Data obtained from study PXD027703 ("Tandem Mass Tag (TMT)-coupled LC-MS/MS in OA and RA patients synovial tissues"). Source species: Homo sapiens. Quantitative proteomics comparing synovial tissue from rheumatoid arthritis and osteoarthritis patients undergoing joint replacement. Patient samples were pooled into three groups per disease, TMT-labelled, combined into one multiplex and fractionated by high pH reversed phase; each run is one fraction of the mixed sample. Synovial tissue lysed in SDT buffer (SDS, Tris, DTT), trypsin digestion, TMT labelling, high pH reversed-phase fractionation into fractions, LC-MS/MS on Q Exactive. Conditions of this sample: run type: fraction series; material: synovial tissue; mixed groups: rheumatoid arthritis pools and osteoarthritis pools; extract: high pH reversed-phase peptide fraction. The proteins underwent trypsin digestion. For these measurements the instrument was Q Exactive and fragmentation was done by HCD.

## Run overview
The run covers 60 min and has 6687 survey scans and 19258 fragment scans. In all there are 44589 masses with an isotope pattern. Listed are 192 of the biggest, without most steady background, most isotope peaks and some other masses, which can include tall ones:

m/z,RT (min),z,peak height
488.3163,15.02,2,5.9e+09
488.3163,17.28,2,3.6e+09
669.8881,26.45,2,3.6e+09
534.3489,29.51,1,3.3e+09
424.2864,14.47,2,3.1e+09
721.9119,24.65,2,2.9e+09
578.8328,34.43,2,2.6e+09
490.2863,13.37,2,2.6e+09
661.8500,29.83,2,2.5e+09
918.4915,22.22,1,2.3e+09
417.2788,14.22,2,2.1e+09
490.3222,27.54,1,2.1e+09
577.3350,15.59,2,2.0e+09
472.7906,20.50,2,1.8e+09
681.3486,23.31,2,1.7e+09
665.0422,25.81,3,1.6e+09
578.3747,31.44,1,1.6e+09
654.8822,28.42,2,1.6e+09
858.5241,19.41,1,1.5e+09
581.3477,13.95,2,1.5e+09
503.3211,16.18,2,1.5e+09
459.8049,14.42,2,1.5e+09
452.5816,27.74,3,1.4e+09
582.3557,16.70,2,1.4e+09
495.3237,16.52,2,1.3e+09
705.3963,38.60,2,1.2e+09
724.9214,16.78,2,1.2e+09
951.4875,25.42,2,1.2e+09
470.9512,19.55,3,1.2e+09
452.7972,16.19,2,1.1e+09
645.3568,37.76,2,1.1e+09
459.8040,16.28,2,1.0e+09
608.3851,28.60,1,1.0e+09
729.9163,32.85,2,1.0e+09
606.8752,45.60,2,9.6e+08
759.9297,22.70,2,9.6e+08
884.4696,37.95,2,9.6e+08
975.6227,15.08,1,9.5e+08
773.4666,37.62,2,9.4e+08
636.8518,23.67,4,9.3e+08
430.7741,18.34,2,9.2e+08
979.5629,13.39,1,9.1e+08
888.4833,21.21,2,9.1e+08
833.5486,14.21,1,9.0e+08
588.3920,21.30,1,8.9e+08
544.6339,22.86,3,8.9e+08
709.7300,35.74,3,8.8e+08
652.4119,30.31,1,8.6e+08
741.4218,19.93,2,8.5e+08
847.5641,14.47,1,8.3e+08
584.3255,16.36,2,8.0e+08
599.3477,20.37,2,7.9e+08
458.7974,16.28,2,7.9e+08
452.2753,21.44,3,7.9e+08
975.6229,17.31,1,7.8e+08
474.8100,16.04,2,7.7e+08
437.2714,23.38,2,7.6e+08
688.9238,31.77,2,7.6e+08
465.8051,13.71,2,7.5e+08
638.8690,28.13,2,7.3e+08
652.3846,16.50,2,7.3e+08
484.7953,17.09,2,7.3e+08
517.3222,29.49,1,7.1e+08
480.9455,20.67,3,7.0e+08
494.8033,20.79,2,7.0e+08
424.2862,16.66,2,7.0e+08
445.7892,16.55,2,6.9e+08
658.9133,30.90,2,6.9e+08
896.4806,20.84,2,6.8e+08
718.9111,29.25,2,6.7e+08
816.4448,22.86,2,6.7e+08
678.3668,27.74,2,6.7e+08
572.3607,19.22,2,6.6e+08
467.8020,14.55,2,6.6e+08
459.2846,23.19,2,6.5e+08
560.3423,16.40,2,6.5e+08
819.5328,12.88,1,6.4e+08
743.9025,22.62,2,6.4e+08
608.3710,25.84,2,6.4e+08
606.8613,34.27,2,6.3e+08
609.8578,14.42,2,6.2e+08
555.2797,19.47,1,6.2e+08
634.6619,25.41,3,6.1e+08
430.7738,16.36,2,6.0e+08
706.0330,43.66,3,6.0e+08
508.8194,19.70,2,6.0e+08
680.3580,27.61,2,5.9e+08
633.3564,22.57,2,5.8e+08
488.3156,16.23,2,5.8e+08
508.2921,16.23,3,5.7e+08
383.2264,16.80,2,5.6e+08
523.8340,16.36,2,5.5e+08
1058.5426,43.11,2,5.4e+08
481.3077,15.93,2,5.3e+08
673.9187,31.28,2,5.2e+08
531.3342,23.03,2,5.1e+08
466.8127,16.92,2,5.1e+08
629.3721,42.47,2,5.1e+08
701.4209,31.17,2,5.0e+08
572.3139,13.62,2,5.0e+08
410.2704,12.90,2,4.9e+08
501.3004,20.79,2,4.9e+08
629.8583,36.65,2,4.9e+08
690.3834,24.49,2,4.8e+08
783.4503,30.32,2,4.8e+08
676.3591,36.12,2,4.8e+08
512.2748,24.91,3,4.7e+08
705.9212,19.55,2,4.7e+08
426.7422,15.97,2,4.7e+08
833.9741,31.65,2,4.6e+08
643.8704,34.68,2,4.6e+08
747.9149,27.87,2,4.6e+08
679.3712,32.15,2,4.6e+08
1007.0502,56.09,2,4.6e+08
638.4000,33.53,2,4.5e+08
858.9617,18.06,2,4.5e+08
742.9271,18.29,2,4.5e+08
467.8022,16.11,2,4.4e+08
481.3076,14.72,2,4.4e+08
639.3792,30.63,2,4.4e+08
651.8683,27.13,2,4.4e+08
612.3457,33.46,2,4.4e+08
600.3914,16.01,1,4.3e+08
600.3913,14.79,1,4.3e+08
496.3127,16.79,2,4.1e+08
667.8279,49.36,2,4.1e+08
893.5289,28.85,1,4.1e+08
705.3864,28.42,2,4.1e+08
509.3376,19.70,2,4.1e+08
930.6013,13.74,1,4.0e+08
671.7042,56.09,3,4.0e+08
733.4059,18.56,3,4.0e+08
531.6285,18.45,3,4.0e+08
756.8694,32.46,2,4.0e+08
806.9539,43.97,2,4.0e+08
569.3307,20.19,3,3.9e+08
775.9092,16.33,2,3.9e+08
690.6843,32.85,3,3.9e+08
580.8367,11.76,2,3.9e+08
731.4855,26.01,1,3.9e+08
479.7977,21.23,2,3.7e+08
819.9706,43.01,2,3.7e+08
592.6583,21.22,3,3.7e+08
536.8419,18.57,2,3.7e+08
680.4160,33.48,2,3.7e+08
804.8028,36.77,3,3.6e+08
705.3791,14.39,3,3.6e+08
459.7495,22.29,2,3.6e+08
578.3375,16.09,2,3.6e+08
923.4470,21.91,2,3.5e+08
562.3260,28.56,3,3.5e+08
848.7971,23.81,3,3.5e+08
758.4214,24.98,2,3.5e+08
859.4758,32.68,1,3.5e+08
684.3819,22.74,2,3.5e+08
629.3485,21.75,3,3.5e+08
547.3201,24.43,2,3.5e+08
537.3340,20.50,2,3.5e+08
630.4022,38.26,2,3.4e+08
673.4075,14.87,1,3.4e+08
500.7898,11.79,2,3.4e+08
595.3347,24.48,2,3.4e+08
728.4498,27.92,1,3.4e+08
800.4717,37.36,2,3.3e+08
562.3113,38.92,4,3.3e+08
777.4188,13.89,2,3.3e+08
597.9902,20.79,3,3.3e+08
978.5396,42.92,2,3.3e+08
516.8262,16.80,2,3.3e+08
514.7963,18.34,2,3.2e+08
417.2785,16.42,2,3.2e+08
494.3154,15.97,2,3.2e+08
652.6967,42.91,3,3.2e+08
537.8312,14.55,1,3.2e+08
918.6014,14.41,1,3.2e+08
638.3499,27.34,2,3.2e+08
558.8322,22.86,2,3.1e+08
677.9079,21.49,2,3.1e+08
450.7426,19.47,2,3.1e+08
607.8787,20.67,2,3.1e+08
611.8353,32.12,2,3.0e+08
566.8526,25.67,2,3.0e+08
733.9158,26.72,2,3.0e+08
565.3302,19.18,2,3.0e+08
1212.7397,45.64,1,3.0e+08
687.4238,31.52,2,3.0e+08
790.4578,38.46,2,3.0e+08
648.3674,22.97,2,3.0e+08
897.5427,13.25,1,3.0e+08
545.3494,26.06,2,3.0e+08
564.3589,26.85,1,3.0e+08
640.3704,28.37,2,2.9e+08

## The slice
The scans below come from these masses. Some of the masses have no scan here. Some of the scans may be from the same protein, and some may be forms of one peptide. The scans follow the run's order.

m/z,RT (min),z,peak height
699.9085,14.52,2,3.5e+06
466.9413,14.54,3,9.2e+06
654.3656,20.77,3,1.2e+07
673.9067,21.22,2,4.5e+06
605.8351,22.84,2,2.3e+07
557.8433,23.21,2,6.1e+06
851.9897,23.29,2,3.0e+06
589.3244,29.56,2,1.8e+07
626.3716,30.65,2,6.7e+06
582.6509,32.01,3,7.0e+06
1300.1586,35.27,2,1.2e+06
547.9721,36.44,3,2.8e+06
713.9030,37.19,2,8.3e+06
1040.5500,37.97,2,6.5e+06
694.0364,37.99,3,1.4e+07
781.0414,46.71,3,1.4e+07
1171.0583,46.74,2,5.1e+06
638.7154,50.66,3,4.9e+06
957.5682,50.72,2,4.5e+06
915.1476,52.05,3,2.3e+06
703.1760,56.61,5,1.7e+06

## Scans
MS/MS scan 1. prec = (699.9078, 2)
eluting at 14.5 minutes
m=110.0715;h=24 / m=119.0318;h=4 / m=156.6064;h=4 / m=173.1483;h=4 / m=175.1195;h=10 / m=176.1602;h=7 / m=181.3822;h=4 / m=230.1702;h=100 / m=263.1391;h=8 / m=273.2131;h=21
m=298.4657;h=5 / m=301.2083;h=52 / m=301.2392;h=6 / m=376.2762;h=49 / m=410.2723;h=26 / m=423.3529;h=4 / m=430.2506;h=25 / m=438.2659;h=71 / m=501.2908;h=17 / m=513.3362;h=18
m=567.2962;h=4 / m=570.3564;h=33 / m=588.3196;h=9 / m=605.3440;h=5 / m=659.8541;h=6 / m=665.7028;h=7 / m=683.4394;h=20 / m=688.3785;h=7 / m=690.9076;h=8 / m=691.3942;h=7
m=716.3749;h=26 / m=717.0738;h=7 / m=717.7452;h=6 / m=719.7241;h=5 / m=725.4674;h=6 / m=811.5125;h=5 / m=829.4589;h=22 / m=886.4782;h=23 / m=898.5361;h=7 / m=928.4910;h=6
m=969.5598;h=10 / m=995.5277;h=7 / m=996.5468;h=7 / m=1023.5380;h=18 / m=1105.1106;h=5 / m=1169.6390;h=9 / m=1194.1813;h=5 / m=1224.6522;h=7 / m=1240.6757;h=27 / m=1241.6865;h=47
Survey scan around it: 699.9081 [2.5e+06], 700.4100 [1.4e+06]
Putative peptide: (tmt)-AEASQLGHK(tmt)
Conf.: near certain, 99%
Protein: Talin-1 (TLN1, Q9Y490)
Annotated peaks: 110.0715 H immonium, 230.1702 intact tag, 273.2131 a1, 301.2083 b1, 376.2762 y1, 430.2506 b2, 501.2908 b3, 513.3362 y2, 570.3564 y3, 588.3196 b4, 683.4394 y4, 688.3785 a5, 690.9076 precursor-H2O++, 691.3942 precursor-NH3++, 716.3749 b5, 811.5125 y5, 829.4589 b6, 886.4782 b7, 898.5361 y6, 969.5598 y7, 1023.5380 b8

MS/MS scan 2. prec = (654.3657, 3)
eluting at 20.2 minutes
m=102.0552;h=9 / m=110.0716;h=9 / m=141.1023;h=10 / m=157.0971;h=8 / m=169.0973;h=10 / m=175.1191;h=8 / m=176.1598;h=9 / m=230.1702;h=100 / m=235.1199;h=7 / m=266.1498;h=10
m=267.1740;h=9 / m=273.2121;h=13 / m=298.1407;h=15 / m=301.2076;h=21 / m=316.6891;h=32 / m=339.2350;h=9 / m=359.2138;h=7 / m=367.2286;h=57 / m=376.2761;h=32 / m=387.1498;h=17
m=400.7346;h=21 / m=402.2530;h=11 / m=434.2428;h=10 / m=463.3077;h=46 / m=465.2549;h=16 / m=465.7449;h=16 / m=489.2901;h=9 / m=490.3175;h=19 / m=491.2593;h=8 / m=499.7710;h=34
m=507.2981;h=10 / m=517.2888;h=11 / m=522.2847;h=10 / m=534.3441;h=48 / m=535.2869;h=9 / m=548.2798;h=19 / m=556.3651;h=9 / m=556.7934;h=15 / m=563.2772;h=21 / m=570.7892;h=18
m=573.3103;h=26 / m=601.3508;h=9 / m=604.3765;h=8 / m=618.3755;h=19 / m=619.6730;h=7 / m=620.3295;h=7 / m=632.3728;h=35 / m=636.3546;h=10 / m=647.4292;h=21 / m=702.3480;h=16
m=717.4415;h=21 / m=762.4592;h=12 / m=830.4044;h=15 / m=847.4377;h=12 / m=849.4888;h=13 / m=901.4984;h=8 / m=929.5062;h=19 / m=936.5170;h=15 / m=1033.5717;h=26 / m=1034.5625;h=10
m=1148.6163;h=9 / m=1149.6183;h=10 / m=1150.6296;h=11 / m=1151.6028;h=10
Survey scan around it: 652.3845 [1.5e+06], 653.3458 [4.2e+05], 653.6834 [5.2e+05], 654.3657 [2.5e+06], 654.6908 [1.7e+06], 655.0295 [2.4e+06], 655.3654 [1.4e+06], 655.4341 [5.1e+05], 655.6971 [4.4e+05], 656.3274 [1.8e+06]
Putative peptide: (tmt)-ALVNM(ox)PGPSSESLGK(tmt)
Conf.: very likely, 90%
Protein: Exonuclease V (EXO5, Q9H790)
Annotated peaks: 102.0552 E immonium, 230.1702 intact tag, 273.2121 a1, 301.2076 b1, 376.2761 y1, 517.2888 y8++, 762.4592 y5, 849.4888 y6, 936.5170 y7, 1033.5717 y8

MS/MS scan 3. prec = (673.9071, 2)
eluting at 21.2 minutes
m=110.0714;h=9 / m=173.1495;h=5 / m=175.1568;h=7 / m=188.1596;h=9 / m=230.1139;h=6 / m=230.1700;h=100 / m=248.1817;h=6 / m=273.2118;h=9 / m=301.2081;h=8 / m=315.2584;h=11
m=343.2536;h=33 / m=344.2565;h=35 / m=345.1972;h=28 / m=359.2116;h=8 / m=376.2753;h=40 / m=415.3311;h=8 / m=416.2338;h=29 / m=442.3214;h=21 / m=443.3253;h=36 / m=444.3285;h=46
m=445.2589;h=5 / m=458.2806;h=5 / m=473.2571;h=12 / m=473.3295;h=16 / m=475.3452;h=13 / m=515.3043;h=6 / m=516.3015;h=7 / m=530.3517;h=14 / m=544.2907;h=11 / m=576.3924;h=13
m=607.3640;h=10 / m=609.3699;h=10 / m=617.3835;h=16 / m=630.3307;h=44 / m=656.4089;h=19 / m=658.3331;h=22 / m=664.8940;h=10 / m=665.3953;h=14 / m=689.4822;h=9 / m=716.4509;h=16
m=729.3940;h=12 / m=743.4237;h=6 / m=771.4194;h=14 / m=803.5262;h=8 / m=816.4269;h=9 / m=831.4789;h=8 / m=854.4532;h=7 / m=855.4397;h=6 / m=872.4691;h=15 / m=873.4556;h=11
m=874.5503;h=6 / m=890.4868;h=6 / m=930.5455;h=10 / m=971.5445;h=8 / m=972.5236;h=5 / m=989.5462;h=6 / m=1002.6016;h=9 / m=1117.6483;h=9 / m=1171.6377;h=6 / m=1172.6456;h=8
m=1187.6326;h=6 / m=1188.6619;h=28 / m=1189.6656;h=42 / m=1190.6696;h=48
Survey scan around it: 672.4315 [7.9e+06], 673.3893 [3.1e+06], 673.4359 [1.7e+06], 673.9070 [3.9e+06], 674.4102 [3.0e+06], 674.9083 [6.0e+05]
Putative peptide: (tmt)-DQANLTVK(tmt)
Conf.: near certain, 99%
Protein: Galectin-1 (LGALS1, P09382)
Annotated peaks: 230.1700 intact tag, 345.1972 b1, 376.2753 y1, 445.2589 a2, 473.2571 b2, 475.3452 y2, 516.3015 a3, 544.2907 b3, 576.3924 y3, 658.3331 b4, 664.8940 precursor-H2O++, 665.3953 precursor-NH3++, 689.4822 y4, 743.4237 a5, 771.4194 b5, 803.5262 y5, 854.4532 b6-H2O, 855.4397 b6-NH3, 872.4691 b6, 874.5503 y6, 971.5445 b7, 1002.6016 y7

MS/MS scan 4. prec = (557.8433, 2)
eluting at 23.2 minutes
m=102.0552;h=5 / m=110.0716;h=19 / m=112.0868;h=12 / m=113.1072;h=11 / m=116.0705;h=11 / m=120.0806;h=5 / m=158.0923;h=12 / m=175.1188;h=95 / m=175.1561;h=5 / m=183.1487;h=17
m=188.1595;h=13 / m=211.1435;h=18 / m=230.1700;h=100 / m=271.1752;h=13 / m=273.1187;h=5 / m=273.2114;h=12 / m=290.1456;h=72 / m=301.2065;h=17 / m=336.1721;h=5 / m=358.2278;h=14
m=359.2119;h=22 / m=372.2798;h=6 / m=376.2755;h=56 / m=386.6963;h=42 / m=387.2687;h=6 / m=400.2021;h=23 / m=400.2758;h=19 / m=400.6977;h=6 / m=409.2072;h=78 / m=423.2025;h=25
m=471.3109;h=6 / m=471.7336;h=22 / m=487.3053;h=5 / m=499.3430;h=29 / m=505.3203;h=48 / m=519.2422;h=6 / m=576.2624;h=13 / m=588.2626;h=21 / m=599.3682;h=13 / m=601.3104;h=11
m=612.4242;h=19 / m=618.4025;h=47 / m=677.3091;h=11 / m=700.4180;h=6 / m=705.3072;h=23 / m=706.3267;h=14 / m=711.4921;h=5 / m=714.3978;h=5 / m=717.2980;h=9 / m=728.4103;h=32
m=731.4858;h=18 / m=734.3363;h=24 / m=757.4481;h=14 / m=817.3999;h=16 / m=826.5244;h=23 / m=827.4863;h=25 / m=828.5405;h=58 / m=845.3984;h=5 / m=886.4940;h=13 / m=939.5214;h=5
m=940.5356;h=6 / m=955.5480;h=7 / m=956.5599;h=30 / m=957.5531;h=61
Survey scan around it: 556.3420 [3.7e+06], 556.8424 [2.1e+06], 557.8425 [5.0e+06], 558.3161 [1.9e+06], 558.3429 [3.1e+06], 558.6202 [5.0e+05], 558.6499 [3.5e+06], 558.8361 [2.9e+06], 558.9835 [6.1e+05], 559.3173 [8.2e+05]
Putative peptide: (tmt)-QIQEVIR
Conf.: very likely, 95%
Protein: Rho GTPase-activating protein 45 (ARHGAP45, Q92619)
Annotated peaks: 102.0552 E immonium, 112.0868 R-NH3 immonium, 158.0923 y1-NH3, 175.1188 y1, 230.1700 intact tag, 271.1752 y2-NH3, 358.2278 b1, 387.2687 y3, 471.3109 b2, 599.3682 b3, 700.4180 a4, 728.4103 b4, 757.4481 y6, 827.4863 b5

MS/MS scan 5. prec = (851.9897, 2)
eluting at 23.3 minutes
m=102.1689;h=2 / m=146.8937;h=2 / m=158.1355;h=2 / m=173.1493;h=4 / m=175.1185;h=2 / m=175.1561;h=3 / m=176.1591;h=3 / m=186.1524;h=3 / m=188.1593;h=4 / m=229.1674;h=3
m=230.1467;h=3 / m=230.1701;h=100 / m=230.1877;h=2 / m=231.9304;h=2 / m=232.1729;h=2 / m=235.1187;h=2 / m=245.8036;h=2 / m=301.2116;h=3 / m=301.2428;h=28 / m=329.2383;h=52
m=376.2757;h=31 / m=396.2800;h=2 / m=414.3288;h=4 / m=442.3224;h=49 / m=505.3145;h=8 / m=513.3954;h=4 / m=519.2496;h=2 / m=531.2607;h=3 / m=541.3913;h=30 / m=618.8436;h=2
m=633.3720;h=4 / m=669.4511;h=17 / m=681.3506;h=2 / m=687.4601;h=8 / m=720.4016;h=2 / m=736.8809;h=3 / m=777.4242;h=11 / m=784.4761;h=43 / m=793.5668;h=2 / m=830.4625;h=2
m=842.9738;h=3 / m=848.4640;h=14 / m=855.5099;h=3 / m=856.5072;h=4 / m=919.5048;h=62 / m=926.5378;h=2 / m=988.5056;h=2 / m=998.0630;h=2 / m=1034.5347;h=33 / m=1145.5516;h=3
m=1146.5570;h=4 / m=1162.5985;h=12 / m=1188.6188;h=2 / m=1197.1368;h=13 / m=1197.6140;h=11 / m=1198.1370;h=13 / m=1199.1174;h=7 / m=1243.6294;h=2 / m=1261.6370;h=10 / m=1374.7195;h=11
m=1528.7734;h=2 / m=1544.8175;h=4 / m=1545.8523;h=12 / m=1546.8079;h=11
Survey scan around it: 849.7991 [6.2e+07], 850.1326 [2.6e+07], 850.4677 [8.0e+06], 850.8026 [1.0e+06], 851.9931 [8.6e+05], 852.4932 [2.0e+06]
Putative peptide: (tmt)-VLVQN(deam)AAGSQEK(tmt)
Conf.: near certain, 99%
Protein: Talin-1 (TLN1, Q9Y490)
Annotated peaks: 230.1701 intact tag, 301.2428 a1, 329.2383 b1, 376.2757 y1, 414.3288 a2, 442.3224 b2, 505.3145 y2, 513.3954 a3, 541.3913 b3, 633.3720 y3, 669.4511 b4, 720.4016 y4, 777.4242 y5, 784.4761 b5, 830.4625 y6-H2O, 842.9738 precursor-H2O++, 848.4640 y6, 855.5099 b6, 919.5048 y7, 926.5378 b7, 1034.5347 y8, 1145.5516 y9-NH3, 1146.5570 y9-NH3 iso1, 1162.5985 y9, 1243.6294 y10-H2O, 1261.6370 y10, 1374.7195 y11

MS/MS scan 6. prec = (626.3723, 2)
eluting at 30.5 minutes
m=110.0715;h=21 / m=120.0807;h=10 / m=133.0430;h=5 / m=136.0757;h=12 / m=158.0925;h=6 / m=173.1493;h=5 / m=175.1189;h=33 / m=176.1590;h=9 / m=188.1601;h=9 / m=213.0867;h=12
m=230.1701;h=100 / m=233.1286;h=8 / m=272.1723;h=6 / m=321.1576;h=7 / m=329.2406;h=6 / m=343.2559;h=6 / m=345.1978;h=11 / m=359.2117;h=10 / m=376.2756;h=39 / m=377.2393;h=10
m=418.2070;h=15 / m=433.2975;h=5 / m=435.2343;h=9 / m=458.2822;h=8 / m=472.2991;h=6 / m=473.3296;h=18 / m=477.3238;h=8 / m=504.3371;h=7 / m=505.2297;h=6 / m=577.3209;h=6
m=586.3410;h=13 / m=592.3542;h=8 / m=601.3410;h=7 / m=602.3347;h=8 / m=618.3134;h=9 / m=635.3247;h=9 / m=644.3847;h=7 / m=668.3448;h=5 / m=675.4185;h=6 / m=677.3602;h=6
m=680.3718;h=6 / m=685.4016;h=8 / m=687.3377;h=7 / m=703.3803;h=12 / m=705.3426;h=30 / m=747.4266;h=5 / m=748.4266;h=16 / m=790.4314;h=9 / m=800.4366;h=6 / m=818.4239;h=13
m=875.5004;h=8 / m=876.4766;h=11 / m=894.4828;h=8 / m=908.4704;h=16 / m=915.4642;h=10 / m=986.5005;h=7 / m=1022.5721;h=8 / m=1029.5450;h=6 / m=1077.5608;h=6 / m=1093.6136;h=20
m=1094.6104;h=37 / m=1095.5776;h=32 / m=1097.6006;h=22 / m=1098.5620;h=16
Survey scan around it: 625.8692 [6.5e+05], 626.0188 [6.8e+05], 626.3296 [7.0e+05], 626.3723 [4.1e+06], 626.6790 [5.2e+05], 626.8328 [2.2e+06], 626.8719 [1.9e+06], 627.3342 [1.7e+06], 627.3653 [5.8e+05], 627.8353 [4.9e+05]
Putative peptide: (tmt)-FAEGLEK(tmt)
Conf.: very likely, 90%
Protein: Rho GTPase-activating protein 45 (ARHGAP45, Q92619)
Annotated peaks: 120.0807 F immonium, 230.1701 intact tag, 376.2756 y1, 377.2393 b1, 577.3209 b3, 675.4185 y4, 747.4266 b5, 875.5004 y6, 876.4766 b6
Probably mixed in: (tmt)-DC(cam)LSIPYR, charge 2, m/z 626.83; its peaks: 175.1189 y1, 435.2343 y3, 505.2297 b2, 618.3134 b3, 705.3426 b4, 818.4239 b5, 908.4704 y7

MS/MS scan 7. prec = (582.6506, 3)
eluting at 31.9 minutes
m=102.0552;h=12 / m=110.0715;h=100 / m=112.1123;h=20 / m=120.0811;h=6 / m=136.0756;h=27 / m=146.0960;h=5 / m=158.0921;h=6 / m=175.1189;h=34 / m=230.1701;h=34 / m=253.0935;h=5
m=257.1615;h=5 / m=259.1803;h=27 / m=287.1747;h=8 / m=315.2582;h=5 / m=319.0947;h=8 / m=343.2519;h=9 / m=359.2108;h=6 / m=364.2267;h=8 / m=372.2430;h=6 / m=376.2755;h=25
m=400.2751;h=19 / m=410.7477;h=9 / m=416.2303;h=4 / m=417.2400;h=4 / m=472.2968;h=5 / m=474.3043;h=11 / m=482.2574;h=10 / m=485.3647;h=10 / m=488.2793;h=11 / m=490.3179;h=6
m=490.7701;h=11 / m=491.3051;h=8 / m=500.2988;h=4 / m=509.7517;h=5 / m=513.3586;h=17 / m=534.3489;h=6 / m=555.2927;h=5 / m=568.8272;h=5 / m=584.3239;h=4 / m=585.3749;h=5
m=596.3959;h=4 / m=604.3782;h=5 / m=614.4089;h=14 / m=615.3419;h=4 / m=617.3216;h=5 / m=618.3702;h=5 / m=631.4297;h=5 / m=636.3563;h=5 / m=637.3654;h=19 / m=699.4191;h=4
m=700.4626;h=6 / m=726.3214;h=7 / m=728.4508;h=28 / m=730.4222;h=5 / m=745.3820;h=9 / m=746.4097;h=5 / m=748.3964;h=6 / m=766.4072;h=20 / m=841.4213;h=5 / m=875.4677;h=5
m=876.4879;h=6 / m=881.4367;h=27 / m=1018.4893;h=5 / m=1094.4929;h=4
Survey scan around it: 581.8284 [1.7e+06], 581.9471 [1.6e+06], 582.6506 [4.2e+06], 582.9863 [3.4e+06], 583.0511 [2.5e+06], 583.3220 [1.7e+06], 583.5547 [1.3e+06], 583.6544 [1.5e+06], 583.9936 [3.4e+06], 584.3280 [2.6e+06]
Putative peptide: (tmt)-IGITNHDEYSLVR
Conf.: near certain, 99%
Protein: Talin-1 (TLN1, Q9Y490)
Annotated peaks: 102.0552 E immonium, 110.0715 H immonium, 136.0756 Y immonium, 158.0921 y1-NH3, 175.1189 y1, 230.1701 intact tag, 253.0935 int HD, 257.1615 y2-NH3, 315.2582 a1, 343.2519 b1, 400.2751 b2, 474.3043 y4, 482.2574 b7-NH3++, 485.3647 a3, 490.7701 b7++, 509.7517 y8++, 513.3586 b3, 555.2927 b8++, 596.3959 b4-H2O, 614.4089 b4, 637.3654 y5, 728.4508 b5, 748.3964 y6-H2O, 766.4072 y6, 881.4367 y7, 1018.4893 y8

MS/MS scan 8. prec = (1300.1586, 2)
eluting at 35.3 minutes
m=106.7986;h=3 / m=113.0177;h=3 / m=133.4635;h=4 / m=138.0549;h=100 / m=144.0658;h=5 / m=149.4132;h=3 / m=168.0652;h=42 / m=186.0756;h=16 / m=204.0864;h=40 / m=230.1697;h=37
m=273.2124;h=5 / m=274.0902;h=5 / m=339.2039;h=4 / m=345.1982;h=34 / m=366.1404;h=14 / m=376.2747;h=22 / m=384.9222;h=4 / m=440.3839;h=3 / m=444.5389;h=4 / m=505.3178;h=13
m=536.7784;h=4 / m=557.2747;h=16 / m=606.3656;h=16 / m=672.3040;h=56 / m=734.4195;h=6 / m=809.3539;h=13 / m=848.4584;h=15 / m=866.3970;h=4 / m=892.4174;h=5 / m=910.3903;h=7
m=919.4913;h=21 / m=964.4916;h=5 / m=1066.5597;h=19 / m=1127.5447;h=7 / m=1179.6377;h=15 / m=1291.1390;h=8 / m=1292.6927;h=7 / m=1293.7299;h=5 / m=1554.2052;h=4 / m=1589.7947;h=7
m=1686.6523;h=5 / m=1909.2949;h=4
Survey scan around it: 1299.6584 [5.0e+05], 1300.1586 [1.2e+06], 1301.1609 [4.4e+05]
Putative peptide: (tmt)-DPDDHTVC(cam)HLLFANQTEK(tmt) selected as M+1
Conf.: near certain, 99%
Protein: NADH-cytochrome b5 reductase 3 (CYB5R3, P00387)
Annotated peaks: 230.1697 intact tag, 345.1982 b1, 376.2747 y1, 505.3178 y2, 557.2747 b3, 606.3656 y3, 672.3040 b4, 734.4195 y4, 809.3539 b5, 848.4584 y5, 892.4174 b6-H2O, 910.3903 b6, 919.4913 y6, 1066.5597 y7, 1127.5447 y17++, 1179.6377 y8, 1291.1390 precursor-NH3++, 1589.7947 y11

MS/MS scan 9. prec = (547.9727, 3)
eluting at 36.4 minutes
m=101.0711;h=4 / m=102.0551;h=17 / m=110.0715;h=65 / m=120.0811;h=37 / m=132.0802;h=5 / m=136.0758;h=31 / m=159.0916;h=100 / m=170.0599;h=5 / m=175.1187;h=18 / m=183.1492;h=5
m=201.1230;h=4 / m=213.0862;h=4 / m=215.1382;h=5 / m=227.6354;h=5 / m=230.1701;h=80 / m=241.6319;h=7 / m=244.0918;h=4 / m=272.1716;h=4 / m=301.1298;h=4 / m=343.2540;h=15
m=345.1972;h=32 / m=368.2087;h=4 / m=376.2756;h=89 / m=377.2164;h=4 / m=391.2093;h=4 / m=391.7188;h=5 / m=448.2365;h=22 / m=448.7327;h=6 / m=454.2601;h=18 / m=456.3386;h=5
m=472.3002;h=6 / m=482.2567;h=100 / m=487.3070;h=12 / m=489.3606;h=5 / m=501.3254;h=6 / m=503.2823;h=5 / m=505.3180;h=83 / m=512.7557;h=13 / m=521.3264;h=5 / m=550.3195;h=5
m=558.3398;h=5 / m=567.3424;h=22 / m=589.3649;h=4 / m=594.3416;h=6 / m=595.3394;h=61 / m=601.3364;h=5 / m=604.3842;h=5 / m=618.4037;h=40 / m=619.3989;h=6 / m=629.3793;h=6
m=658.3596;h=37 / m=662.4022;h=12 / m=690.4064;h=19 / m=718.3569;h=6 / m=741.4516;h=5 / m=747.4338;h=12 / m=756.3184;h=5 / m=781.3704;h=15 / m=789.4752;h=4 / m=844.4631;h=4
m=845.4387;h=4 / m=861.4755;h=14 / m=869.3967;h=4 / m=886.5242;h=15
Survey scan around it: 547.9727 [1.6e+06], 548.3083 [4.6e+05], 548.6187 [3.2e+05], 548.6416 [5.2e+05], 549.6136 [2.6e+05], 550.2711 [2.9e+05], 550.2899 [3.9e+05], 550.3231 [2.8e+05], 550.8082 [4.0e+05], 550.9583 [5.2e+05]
Putative peptide: (tmt)-DHLWNELEK(tmt)
Conf.: near certain, 99%
Protein: Golgin subfamily B member 1 (GOLGB1, Q14789)
Annotated peaks: 102.0551 E immonium, 110.0715 H immonium, 159.0916 W immonium, 230.1701 intact tag, 241.6319 b2++, 244.0918 int NE, 301.1298 int WN, 345.1972 b1, 376.2756 y1, 391.2093 b4++, 448.2365 b5++, 454.2601 a2, 482.2567 b2, 487.3070 y2-H2O, 505.3180 y2, 512.7557 b6++, 567.3424 a3, 595.3394 b3, 618.4037 y3, 844.4631 y5-NH3

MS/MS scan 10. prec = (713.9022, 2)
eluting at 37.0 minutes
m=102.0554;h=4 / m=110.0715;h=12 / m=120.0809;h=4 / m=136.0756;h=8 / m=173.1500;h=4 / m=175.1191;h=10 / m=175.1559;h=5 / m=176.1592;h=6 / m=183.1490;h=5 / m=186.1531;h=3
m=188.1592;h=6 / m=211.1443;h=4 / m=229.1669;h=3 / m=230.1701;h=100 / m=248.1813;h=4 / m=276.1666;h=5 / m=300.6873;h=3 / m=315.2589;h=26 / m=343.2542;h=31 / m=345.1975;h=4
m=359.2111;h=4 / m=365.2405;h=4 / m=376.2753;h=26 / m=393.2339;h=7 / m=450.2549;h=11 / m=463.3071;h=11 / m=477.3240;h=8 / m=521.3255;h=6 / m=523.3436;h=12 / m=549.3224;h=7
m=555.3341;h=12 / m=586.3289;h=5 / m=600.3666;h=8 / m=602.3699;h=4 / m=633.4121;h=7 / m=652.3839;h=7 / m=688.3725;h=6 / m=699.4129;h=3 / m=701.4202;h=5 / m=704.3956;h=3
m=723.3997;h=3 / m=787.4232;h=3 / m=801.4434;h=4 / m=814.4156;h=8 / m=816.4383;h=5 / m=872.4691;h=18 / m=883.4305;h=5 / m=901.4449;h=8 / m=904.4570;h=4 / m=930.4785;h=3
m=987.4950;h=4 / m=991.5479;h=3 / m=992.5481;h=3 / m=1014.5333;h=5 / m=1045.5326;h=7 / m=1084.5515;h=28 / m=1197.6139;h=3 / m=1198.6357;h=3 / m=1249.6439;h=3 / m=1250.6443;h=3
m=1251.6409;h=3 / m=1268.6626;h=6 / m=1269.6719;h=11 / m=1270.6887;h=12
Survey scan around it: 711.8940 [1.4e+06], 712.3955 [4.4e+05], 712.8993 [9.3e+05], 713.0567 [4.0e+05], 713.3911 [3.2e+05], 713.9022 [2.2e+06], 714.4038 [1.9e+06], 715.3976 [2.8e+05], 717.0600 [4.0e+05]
Putative peptide: (tmt)-LPDGYEFK(tmt)
Conf.: near certain, 99%
Protein: Galectin-1 (LGALS1, P09382)
Annotated peaks: 102.0554 E immonium, 120.0809 F immonium, 136.0756 Y immonium, 230.1701 intact tag, 315.2589 a1, 343.2542 b1, 376.2753 y1, 523.3436 y2, 555.3341 b3, 652.3839 y3, 872.4691 y5, 904.4570 b6, 987.4950 y6, 1084.5515 y7

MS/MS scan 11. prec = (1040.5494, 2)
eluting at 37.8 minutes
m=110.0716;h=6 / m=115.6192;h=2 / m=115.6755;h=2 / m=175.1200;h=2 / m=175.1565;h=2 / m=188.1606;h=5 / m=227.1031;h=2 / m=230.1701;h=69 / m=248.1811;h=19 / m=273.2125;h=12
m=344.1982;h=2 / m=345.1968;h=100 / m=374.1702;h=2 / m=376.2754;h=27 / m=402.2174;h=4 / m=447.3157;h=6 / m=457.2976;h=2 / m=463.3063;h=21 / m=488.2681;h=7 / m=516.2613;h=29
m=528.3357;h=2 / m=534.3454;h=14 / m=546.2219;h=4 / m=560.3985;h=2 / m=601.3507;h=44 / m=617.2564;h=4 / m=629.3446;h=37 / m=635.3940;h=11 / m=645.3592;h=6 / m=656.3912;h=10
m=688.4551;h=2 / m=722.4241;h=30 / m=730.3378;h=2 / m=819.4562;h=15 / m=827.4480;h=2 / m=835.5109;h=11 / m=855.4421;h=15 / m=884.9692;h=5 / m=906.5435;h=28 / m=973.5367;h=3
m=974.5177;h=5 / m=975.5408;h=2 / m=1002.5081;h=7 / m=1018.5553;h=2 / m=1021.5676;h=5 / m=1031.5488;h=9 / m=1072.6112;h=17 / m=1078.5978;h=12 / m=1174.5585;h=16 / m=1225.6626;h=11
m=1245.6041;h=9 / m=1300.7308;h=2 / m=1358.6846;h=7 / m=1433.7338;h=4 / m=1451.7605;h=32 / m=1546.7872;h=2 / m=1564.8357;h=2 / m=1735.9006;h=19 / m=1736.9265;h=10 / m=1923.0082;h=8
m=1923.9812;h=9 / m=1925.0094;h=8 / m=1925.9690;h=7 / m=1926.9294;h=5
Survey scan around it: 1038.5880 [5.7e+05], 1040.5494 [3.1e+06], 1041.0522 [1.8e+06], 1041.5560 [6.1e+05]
Putative peptide: (tmt)-N(deam)GNLPEFGDAISTASK(tmt)
Conf.: near certain, 99%
Protein: Talin-1 (TLN1, Q9Y490)
Annotated peaks: 227.1031 int PE, 230.1701 intact tag, 345.1968 b1, 374.1702 int PEF, 376.2754 y1, 402.2174 b2, 463.3063 y2, 488.2681 a3, 516.2613 b3, 534.3454 y3, 546.2219 int PEFGD, 601.3507 a4, 617.2564 int PEFGDA, 629.3446 b4, 635.3940 y4, 722.4241 y5, 827.4480 a6, 835.5109 y6, 855.4421 b6, 906.5435 y7, 974.5177 a7, 1002.5081 b7, 1021.5676 y8, 1031.5488 precursor-H2O++, 1078.5978 y9, 1174.5585 b9, 1225.6626 y10, 1245.6041 b10, 1358.6846 b11, 1433.7338 y12-H2O, 1451.7605 y12, 1564.8357 y13, 1735.9006 y15

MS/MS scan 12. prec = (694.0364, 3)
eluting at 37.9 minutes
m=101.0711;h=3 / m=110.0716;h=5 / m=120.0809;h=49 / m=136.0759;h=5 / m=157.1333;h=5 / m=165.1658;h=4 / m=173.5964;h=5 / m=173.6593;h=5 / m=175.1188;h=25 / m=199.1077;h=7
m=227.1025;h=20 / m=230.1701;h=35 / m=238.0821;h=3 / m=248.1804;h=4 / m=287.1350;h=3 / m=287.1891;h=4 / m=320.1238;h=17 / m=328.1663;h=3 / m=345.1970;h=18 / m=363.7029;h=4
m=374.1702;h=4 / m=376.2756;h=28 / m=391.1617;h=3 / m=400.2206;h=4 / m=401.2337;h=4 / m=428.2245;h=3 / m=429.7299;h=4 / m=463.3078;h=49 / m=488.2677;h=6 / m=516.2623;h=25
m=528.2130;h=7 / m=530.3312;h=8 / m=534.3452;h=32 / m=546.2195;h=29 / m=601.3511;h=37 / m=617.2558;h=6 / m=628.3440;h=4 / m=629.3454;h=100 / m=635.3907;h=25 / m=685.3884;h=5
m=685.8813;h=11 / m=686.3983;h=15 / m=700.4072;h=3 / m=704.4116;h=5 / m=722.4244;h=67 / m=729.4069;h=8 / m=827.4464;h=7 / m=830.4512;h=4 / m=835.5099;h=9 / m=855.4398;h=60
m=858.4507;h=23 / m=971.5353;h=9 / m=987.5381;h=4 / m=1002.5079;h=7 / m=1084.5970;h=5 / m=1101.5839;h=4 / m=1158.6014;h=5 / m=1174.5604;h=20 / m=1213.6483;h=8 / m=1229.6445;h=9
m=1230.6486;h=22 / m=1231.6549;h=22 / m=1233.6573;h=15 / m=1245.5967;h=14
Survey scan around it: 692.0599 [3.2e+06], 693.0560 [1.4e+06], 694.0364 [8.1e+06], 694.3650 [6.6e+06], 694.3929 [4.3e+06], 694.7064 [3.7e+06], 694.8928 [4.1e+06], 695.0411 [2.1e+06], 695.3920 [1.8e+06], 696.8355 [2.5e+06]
Same neutral mass as scan 11, at another charge and at about the same time. Recurring here: that scan's b9, b10, y1, y2, y3, y4, y5 and y6.
Putative peptide: (tmt)-N(deam)GNLPEFGDAISTASK(tmt)
Conf.: very likely, 95%
Protein: Talin-1 (TLN1, Q9Y490)
Annotated peaks: 120.0809 F immonium, 199.1077 int PE-CO, 227.1025 int PE, 230.1701 intact tag, 320.1238 int FGD, 345.1970 b1, 374.1702 int PEF, 376.2756 y1, 391.1617 int FGDA, 463.3078 y2, 488.2677 a3, 516.2623 b3, 534.3452 y3, 546.2195 int PEFGD, 601.3511 a4, 617.2558 int PEFGDA, 629.3454 b4, 635.3907 y4, 704.4116 y5-H2O, 722.4244 y5, 827.4464 a6, 835.5099 y6, 855.4398 b6, 1002.5079 b7, 1174.5604 b9, 1245.5967 b10

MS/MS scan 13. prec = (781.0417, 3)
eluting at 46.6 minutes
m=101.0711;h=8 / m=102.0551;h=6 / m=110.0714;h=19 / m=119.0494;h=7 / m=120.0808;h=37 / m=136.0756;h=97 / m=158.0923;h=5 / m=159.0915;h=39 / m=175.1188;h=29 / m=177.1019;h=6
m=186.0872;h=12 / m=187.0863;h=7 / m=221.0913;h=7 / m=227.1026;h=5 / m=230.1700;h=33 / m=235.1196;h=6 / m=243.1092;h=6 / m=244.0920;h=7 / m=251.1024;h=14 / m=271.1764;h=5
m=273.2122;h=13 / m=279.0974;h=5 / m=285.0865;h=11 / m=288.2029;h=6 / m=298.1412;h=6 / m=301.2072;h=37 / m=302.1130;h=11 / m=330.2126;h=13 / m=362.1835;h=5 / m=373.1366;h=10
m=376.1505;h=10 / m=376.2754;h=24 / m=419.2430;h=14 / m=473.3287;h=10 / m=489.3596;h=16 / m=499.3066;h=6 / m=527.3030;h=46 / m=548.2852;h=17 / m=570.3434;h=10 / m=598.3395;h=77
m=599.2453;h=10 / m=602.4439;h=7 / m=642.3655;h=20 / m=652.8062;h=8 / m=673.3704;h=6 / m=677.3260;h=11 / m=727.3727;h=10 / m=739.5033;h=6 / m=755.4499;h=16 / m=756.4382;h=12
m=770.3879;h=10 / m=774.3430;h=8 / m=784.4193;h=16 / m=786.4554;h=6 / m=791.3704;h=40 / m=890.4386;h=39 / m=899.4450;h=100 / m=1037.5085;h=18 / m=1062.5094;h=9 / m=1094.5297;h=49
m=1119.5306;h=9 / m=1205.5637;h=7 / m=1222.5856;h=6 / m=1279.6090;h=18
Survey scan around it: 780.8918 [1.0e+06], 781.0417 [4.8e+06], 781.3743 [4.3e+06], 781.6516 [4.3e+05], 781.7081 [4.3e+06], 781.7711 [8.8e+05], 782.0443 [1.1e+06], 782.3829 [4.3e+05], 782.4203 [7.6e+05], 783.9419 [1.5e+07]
Putative peptide: (tmt)-APEAWDYGQGFVNEEMIR
Conf.: near certain, 99%
Protein: NADH-cytochrome b5 reductase 3 (CYB5R3, P00387)
Annotated peaks: 101.0711 Q immonium, 102.0551 E immonium, 120.0808 F immonium, 136.0756 Y immonium, 158.0923 y1-NH3, 159.0915 W immonium, 175.1188 y1, 186.0872 int GQ, 221.0913 int YG, 227.1026 int PE, 230.1700 intact tag, 243.1092 int GQG, 244.0920 int NE, 251.1024 int DY-CO, 271.1764 y2-NH3, 273.2122 a1, 279.0974 int DY, 288.2029 y2, 298.1412 int PEA, 301.2072 b1, 302.1130 int WD, 373.1366 int NEE, 419.2430 y3, 499.3066 a3, 527.3030 b3, 548.2852 y4, 570.3434 a4, 598.3395 b4, 599.2453 int PEAWD, 677.3260 y5, 774.3430 y6-NH3, 784.4193 b5, 791.3704 y6, 890.4386 y7, 899.4450 b6, 1037.5085 y8, 1062.5094 b7, 1094.5297 y9, 1119.5306 b8, 1205.5637 y10-NH3, 1222.5856 y10, 1279.6090 y11

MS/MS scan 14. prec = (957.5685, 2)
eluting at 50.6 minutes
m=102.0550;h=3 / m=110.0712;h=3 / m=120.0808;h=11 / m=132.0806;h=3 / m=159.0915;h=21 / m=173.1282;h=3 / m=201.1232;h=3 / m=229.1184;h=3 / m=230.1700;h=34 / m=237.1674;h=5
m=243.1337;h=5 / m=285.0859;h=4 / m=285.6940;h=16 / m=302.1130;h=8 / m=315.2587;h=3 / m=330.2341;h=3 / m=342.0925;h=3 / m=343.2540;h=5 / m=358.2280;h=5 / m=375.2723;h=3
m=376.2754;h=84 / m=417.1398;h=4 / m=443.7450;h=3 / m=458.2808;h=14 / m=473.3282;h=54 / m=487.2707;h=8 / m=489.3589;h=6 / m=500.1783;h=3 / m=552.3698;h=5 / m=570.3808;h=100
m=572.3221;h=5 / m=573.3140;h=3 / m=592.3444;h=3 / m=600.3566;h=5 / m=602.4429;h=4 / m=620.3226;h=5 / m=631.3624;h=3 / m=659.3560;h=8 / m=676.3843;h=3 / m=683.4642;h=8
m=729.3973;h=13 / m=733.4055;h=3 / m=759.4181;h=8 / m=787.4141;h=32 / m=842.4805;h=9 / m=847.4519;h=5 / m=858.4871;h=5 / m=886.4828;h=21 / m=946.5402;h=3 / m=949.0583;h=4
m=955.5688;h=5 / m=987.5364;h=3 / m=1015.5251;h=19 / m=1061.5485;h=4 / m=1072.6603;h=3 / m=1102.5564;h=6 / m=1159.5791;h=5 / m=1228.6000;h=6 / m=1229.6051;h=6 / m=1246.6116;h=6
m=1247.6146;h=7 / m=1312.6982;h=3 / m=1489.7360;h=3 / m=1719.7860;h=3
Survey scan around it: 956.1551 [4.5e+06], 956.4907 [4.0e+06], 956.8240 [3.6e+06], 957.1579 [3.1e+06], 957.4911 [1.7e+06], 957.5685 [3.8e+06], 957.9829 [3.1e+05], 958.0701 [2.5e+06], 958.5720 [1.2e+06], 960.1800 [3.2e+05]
Putative peptide: (tmt)-QELELLNNELLK(tmt)
Conf.: near certain, 99%
Protein: Angiopoietin-related protein 2 (ANGPTL2, Q9UKU9)
Annotated peaks: 102.0550 E immonium, 230.1700 intact tag, 330.2341 a1, 358.2280 b1, 376.2754 y1, 487.2707 b2, 489.3589 y2, 600.3566 b3, 602.4429 y3, 729.3973 b4, 842.4805 b5, 949.0583 precursor-NH3++, 955.5688 b6, 1072.6603 y7, 1312.6982 b9

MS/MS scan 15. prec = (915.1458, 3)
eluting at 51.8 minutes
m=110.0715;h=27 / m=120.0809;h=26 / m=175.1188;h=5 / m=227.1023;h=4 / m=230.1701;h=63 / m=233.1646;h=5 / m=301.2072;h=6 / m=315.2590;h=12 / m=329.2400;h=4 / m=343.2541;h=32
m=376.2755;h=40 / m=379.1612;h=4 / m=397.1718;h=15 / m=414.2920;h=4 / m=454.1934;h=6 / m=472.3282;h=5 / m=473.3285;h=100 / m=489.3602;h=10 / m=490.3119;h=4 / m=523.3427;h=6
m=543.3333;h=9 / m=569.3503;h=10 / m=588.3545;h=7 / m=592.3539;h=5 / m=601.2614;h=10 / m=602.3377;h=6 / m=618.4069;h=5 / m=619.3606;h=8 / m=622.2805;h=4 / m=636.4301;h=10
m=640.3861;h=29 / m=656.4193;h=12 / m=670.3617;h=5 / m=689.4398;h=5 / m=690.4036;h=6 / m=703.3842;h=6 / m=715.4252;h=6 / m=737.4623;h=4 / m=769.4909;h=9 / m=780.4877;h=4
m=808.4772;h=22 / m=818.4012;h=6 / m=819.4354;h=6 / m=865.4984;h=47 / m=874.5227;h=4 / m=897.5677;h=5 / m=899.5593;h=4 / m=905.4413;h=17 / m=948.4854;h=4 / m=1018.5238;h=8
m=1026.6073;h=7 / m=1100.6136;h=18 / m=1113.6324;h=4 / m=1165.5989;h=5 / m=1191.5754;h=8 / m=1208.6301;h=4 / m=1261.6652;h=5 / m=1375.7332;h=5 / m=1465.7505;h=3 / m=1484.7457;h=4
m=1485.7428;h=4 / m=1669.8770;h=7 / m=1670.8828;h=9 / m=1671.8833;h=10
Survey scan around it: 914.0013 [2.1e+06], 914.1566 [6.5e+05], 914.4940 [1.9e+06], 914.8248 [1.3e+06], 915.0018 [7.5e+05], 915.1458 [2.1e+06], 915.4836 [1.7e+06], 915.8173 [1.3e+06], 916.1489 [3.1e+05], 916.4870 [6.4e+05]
Putative peptide: (tmt)-IPEAPAGPPSDFGLFLSDDDPK(tmt)
Conf.: near certain, 99%
Protein: Talin-1 (TLN1, Q9Y490)
Annotated peaks: 120.0809 F immonium, 227.1023 int PE, 230.1701 intact tag, 315.2590 a1, 343.2541 b1, 376.2755 y1, 397.1718 int PPSD, 473.3285 y2, 569.3503 b3, 588.3545 y3, 601.2614 int PPSDFG, 640.3861 b4, 703.3842 y4, 808.4772 b6, 818.4012 y5, 865.4984 b7, 905.4413 y6, 1018.5238 y7, 1165.5989 y8, 1261.6652 b11, 1465.7505 b13
Probably mixed in: (tmt)-LFEAEEQDLFK(tmt), charge 2, m/z 914.00; its peaks: 523.3427 y2, 619.3606 b3, 636.4301 y3, 690.4036 b4, 948.4854 b6, 1191.5754 b8, 1208.6301 y8, 1484.7457 y10

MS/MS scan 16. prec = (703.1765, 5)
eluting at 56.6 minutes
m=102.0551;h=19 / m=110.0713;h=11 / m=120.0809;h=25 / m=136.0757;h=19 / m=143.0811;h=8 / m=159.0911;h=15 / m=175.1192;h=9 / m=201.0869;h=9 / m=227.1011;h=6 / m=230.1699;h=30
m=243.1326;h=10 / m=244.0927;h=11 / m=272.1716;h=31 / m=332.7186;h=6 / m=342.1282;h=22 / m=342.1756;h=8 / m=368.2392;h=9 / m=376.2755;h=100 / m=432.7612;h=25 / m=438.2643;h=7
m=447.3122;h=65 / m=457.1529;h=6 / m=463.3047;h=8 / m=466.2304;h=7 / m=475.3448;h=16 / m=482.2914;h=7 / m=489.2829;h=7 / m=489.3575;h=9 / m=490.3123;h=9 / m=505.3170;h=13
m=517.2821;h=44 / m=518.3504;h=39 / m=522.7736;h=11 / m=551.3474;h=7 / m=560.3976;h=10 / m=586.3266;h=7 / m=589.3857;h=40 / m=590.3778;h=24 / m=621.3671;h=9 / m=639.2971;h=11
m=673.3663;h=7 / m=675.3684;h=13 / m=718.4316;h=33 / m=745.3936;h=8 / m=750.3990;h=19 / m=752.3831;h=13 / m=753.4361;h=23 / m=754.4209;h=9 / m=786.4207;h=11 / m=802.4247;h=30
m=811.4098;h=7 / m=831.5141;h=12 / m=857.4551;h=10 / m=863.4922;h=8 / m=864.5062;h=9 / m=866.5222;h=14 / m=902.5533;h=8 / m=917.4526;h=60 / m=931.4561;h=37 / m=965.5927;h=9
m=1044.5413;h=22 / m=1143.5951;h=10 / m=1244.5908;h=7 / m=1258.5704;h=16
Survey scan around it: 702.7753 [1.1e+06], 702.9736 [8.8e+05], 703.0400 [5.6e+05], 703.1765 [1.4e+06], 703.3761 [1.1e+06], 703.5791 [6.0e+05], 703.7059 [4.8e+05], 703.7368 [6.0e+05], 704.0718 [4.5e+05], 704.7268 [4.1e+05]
Putative peptide: (tmt)-GTEWVDPEDPTVIAENELLGAAAAIEAAAK(tmt) selected as M+2
Conf.: very likely, 85%
Protein: Talin-1 (TLN1, Q9Y490)
Annotated peaks: 102.0551 E immonium, 143.0811 int AA, 159.0911 W immonium, 201.0869 int AE, 227.1011 int PE, 230.1699 intact tag, 243.1326 int EL, 244.0927 int EN, 342.1282 int DPE, 376.2755 y1, 447.3122 y2, 457.1529 int DPED, 489.2829 a3, 517.2821 b3, 518.3504 y3, 589.3857 y4, 639.2971 int PEDPTV, 718.4316 y5, 802.4247 b5, 831.5141 y6, 902.5533 y7, 917.4526 b6, 1258.5704 b9

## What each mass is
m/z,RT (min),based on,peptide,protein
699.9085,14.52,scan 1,(tmt)-AEASQLGHK(tmt),TLN1
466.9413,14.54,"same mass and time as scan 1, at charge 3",(tmt)-AEASQLGHK(tmt),TLN1
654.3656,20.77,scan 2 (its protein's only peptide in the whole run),(tmt)-ALVNM(ox)PGPSSESLGK(tmt),EXO5 (rests on one peptide)
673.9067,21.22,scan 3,(tmt)-DQANLTVK(tmt),LGALS1
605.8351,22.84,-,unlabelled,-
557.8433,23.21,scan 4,(tmt)-QIQEVIR,ARHGAP45
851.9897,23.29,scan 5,(tmt)-VLVQN(deam)AAGSQEK(tmt),TLN1
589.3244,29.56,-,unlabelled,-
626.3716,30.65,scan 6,(tmt)-FAEGLEK(tmt),ARHGAP45
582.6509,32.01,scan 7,(tmt)-IGITNHDEYSLVR,TLN1
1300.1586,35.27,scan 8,(tmt)-DPDDHTVC(cam)HLLFANQTEK(tmt) selected as M+1,CYB5R3
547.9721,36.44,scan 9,(tmt)-DHLWNELEK(tmt),GOLGB1
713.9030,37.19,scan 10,(tmt)-LPDGYEFK(tmt),LGALS1
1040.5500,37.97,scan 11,(tmt)-N(deam)GNLPEFGDAISTASK(tmt),TLN1
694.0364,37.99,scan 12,(tmt)-N(deam)GNLPEFGDAISTASK(tmt),TLN1
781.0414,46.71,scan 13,(tmt)-APEAWDYGQGFVNEEMIR,CYB5R3
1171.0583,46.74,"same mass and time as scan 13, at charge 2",(tmt)-APEAWDYGQGFVNEEMIR,CYB5R3
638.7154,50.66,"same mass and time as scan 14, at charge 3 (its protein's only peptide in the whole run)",(tmt)-QELELLNNELLK(tmt),ANGPTL2 (rests on one peptide)
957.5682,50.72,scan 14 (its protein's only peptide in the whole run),(tmt)-QELELLNNELLK(tmt),ANGPTL2 (rests on one peptide)
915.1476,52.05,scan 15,(tmt)-IPEAPAGPPSDFGLFLSDDDPK(tmt),TLN1
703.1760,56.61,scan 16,(tmt)-GTEWVDPEDPTVIAENELLGAAAAIEAAAK(tmt) selected as M+2,TLN1

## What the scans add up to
- Scans 1, 5, 7, 11, 12, 15 and 16: 6 peptides of Talin-1 (TLN1, Q9Y490). These scans cover residues 36-57, 119-131, 1416-1431, 1722-1730, 2032-2043 and 2292-2321 of its 2541 residues.
- Scans 3 and 10: 2 peptides of Galectin-1 (LGALS1, P09382). These scans cover residues 93-108 of its 135 residues.
- Scans 4 and 6: 2 peptides of Rho GTPase-activating protein 45 (ARHGAP45, Q92619). These scans cover residues 126-132 and 490-496 of its 1136 residues.
- Scans 8 and 13: 2 peptides of NADH-cytochrome b5 reductase 3 (CYB5R3, P00387). These scans cover residues 197-214 and 242-259 of its 301 residues.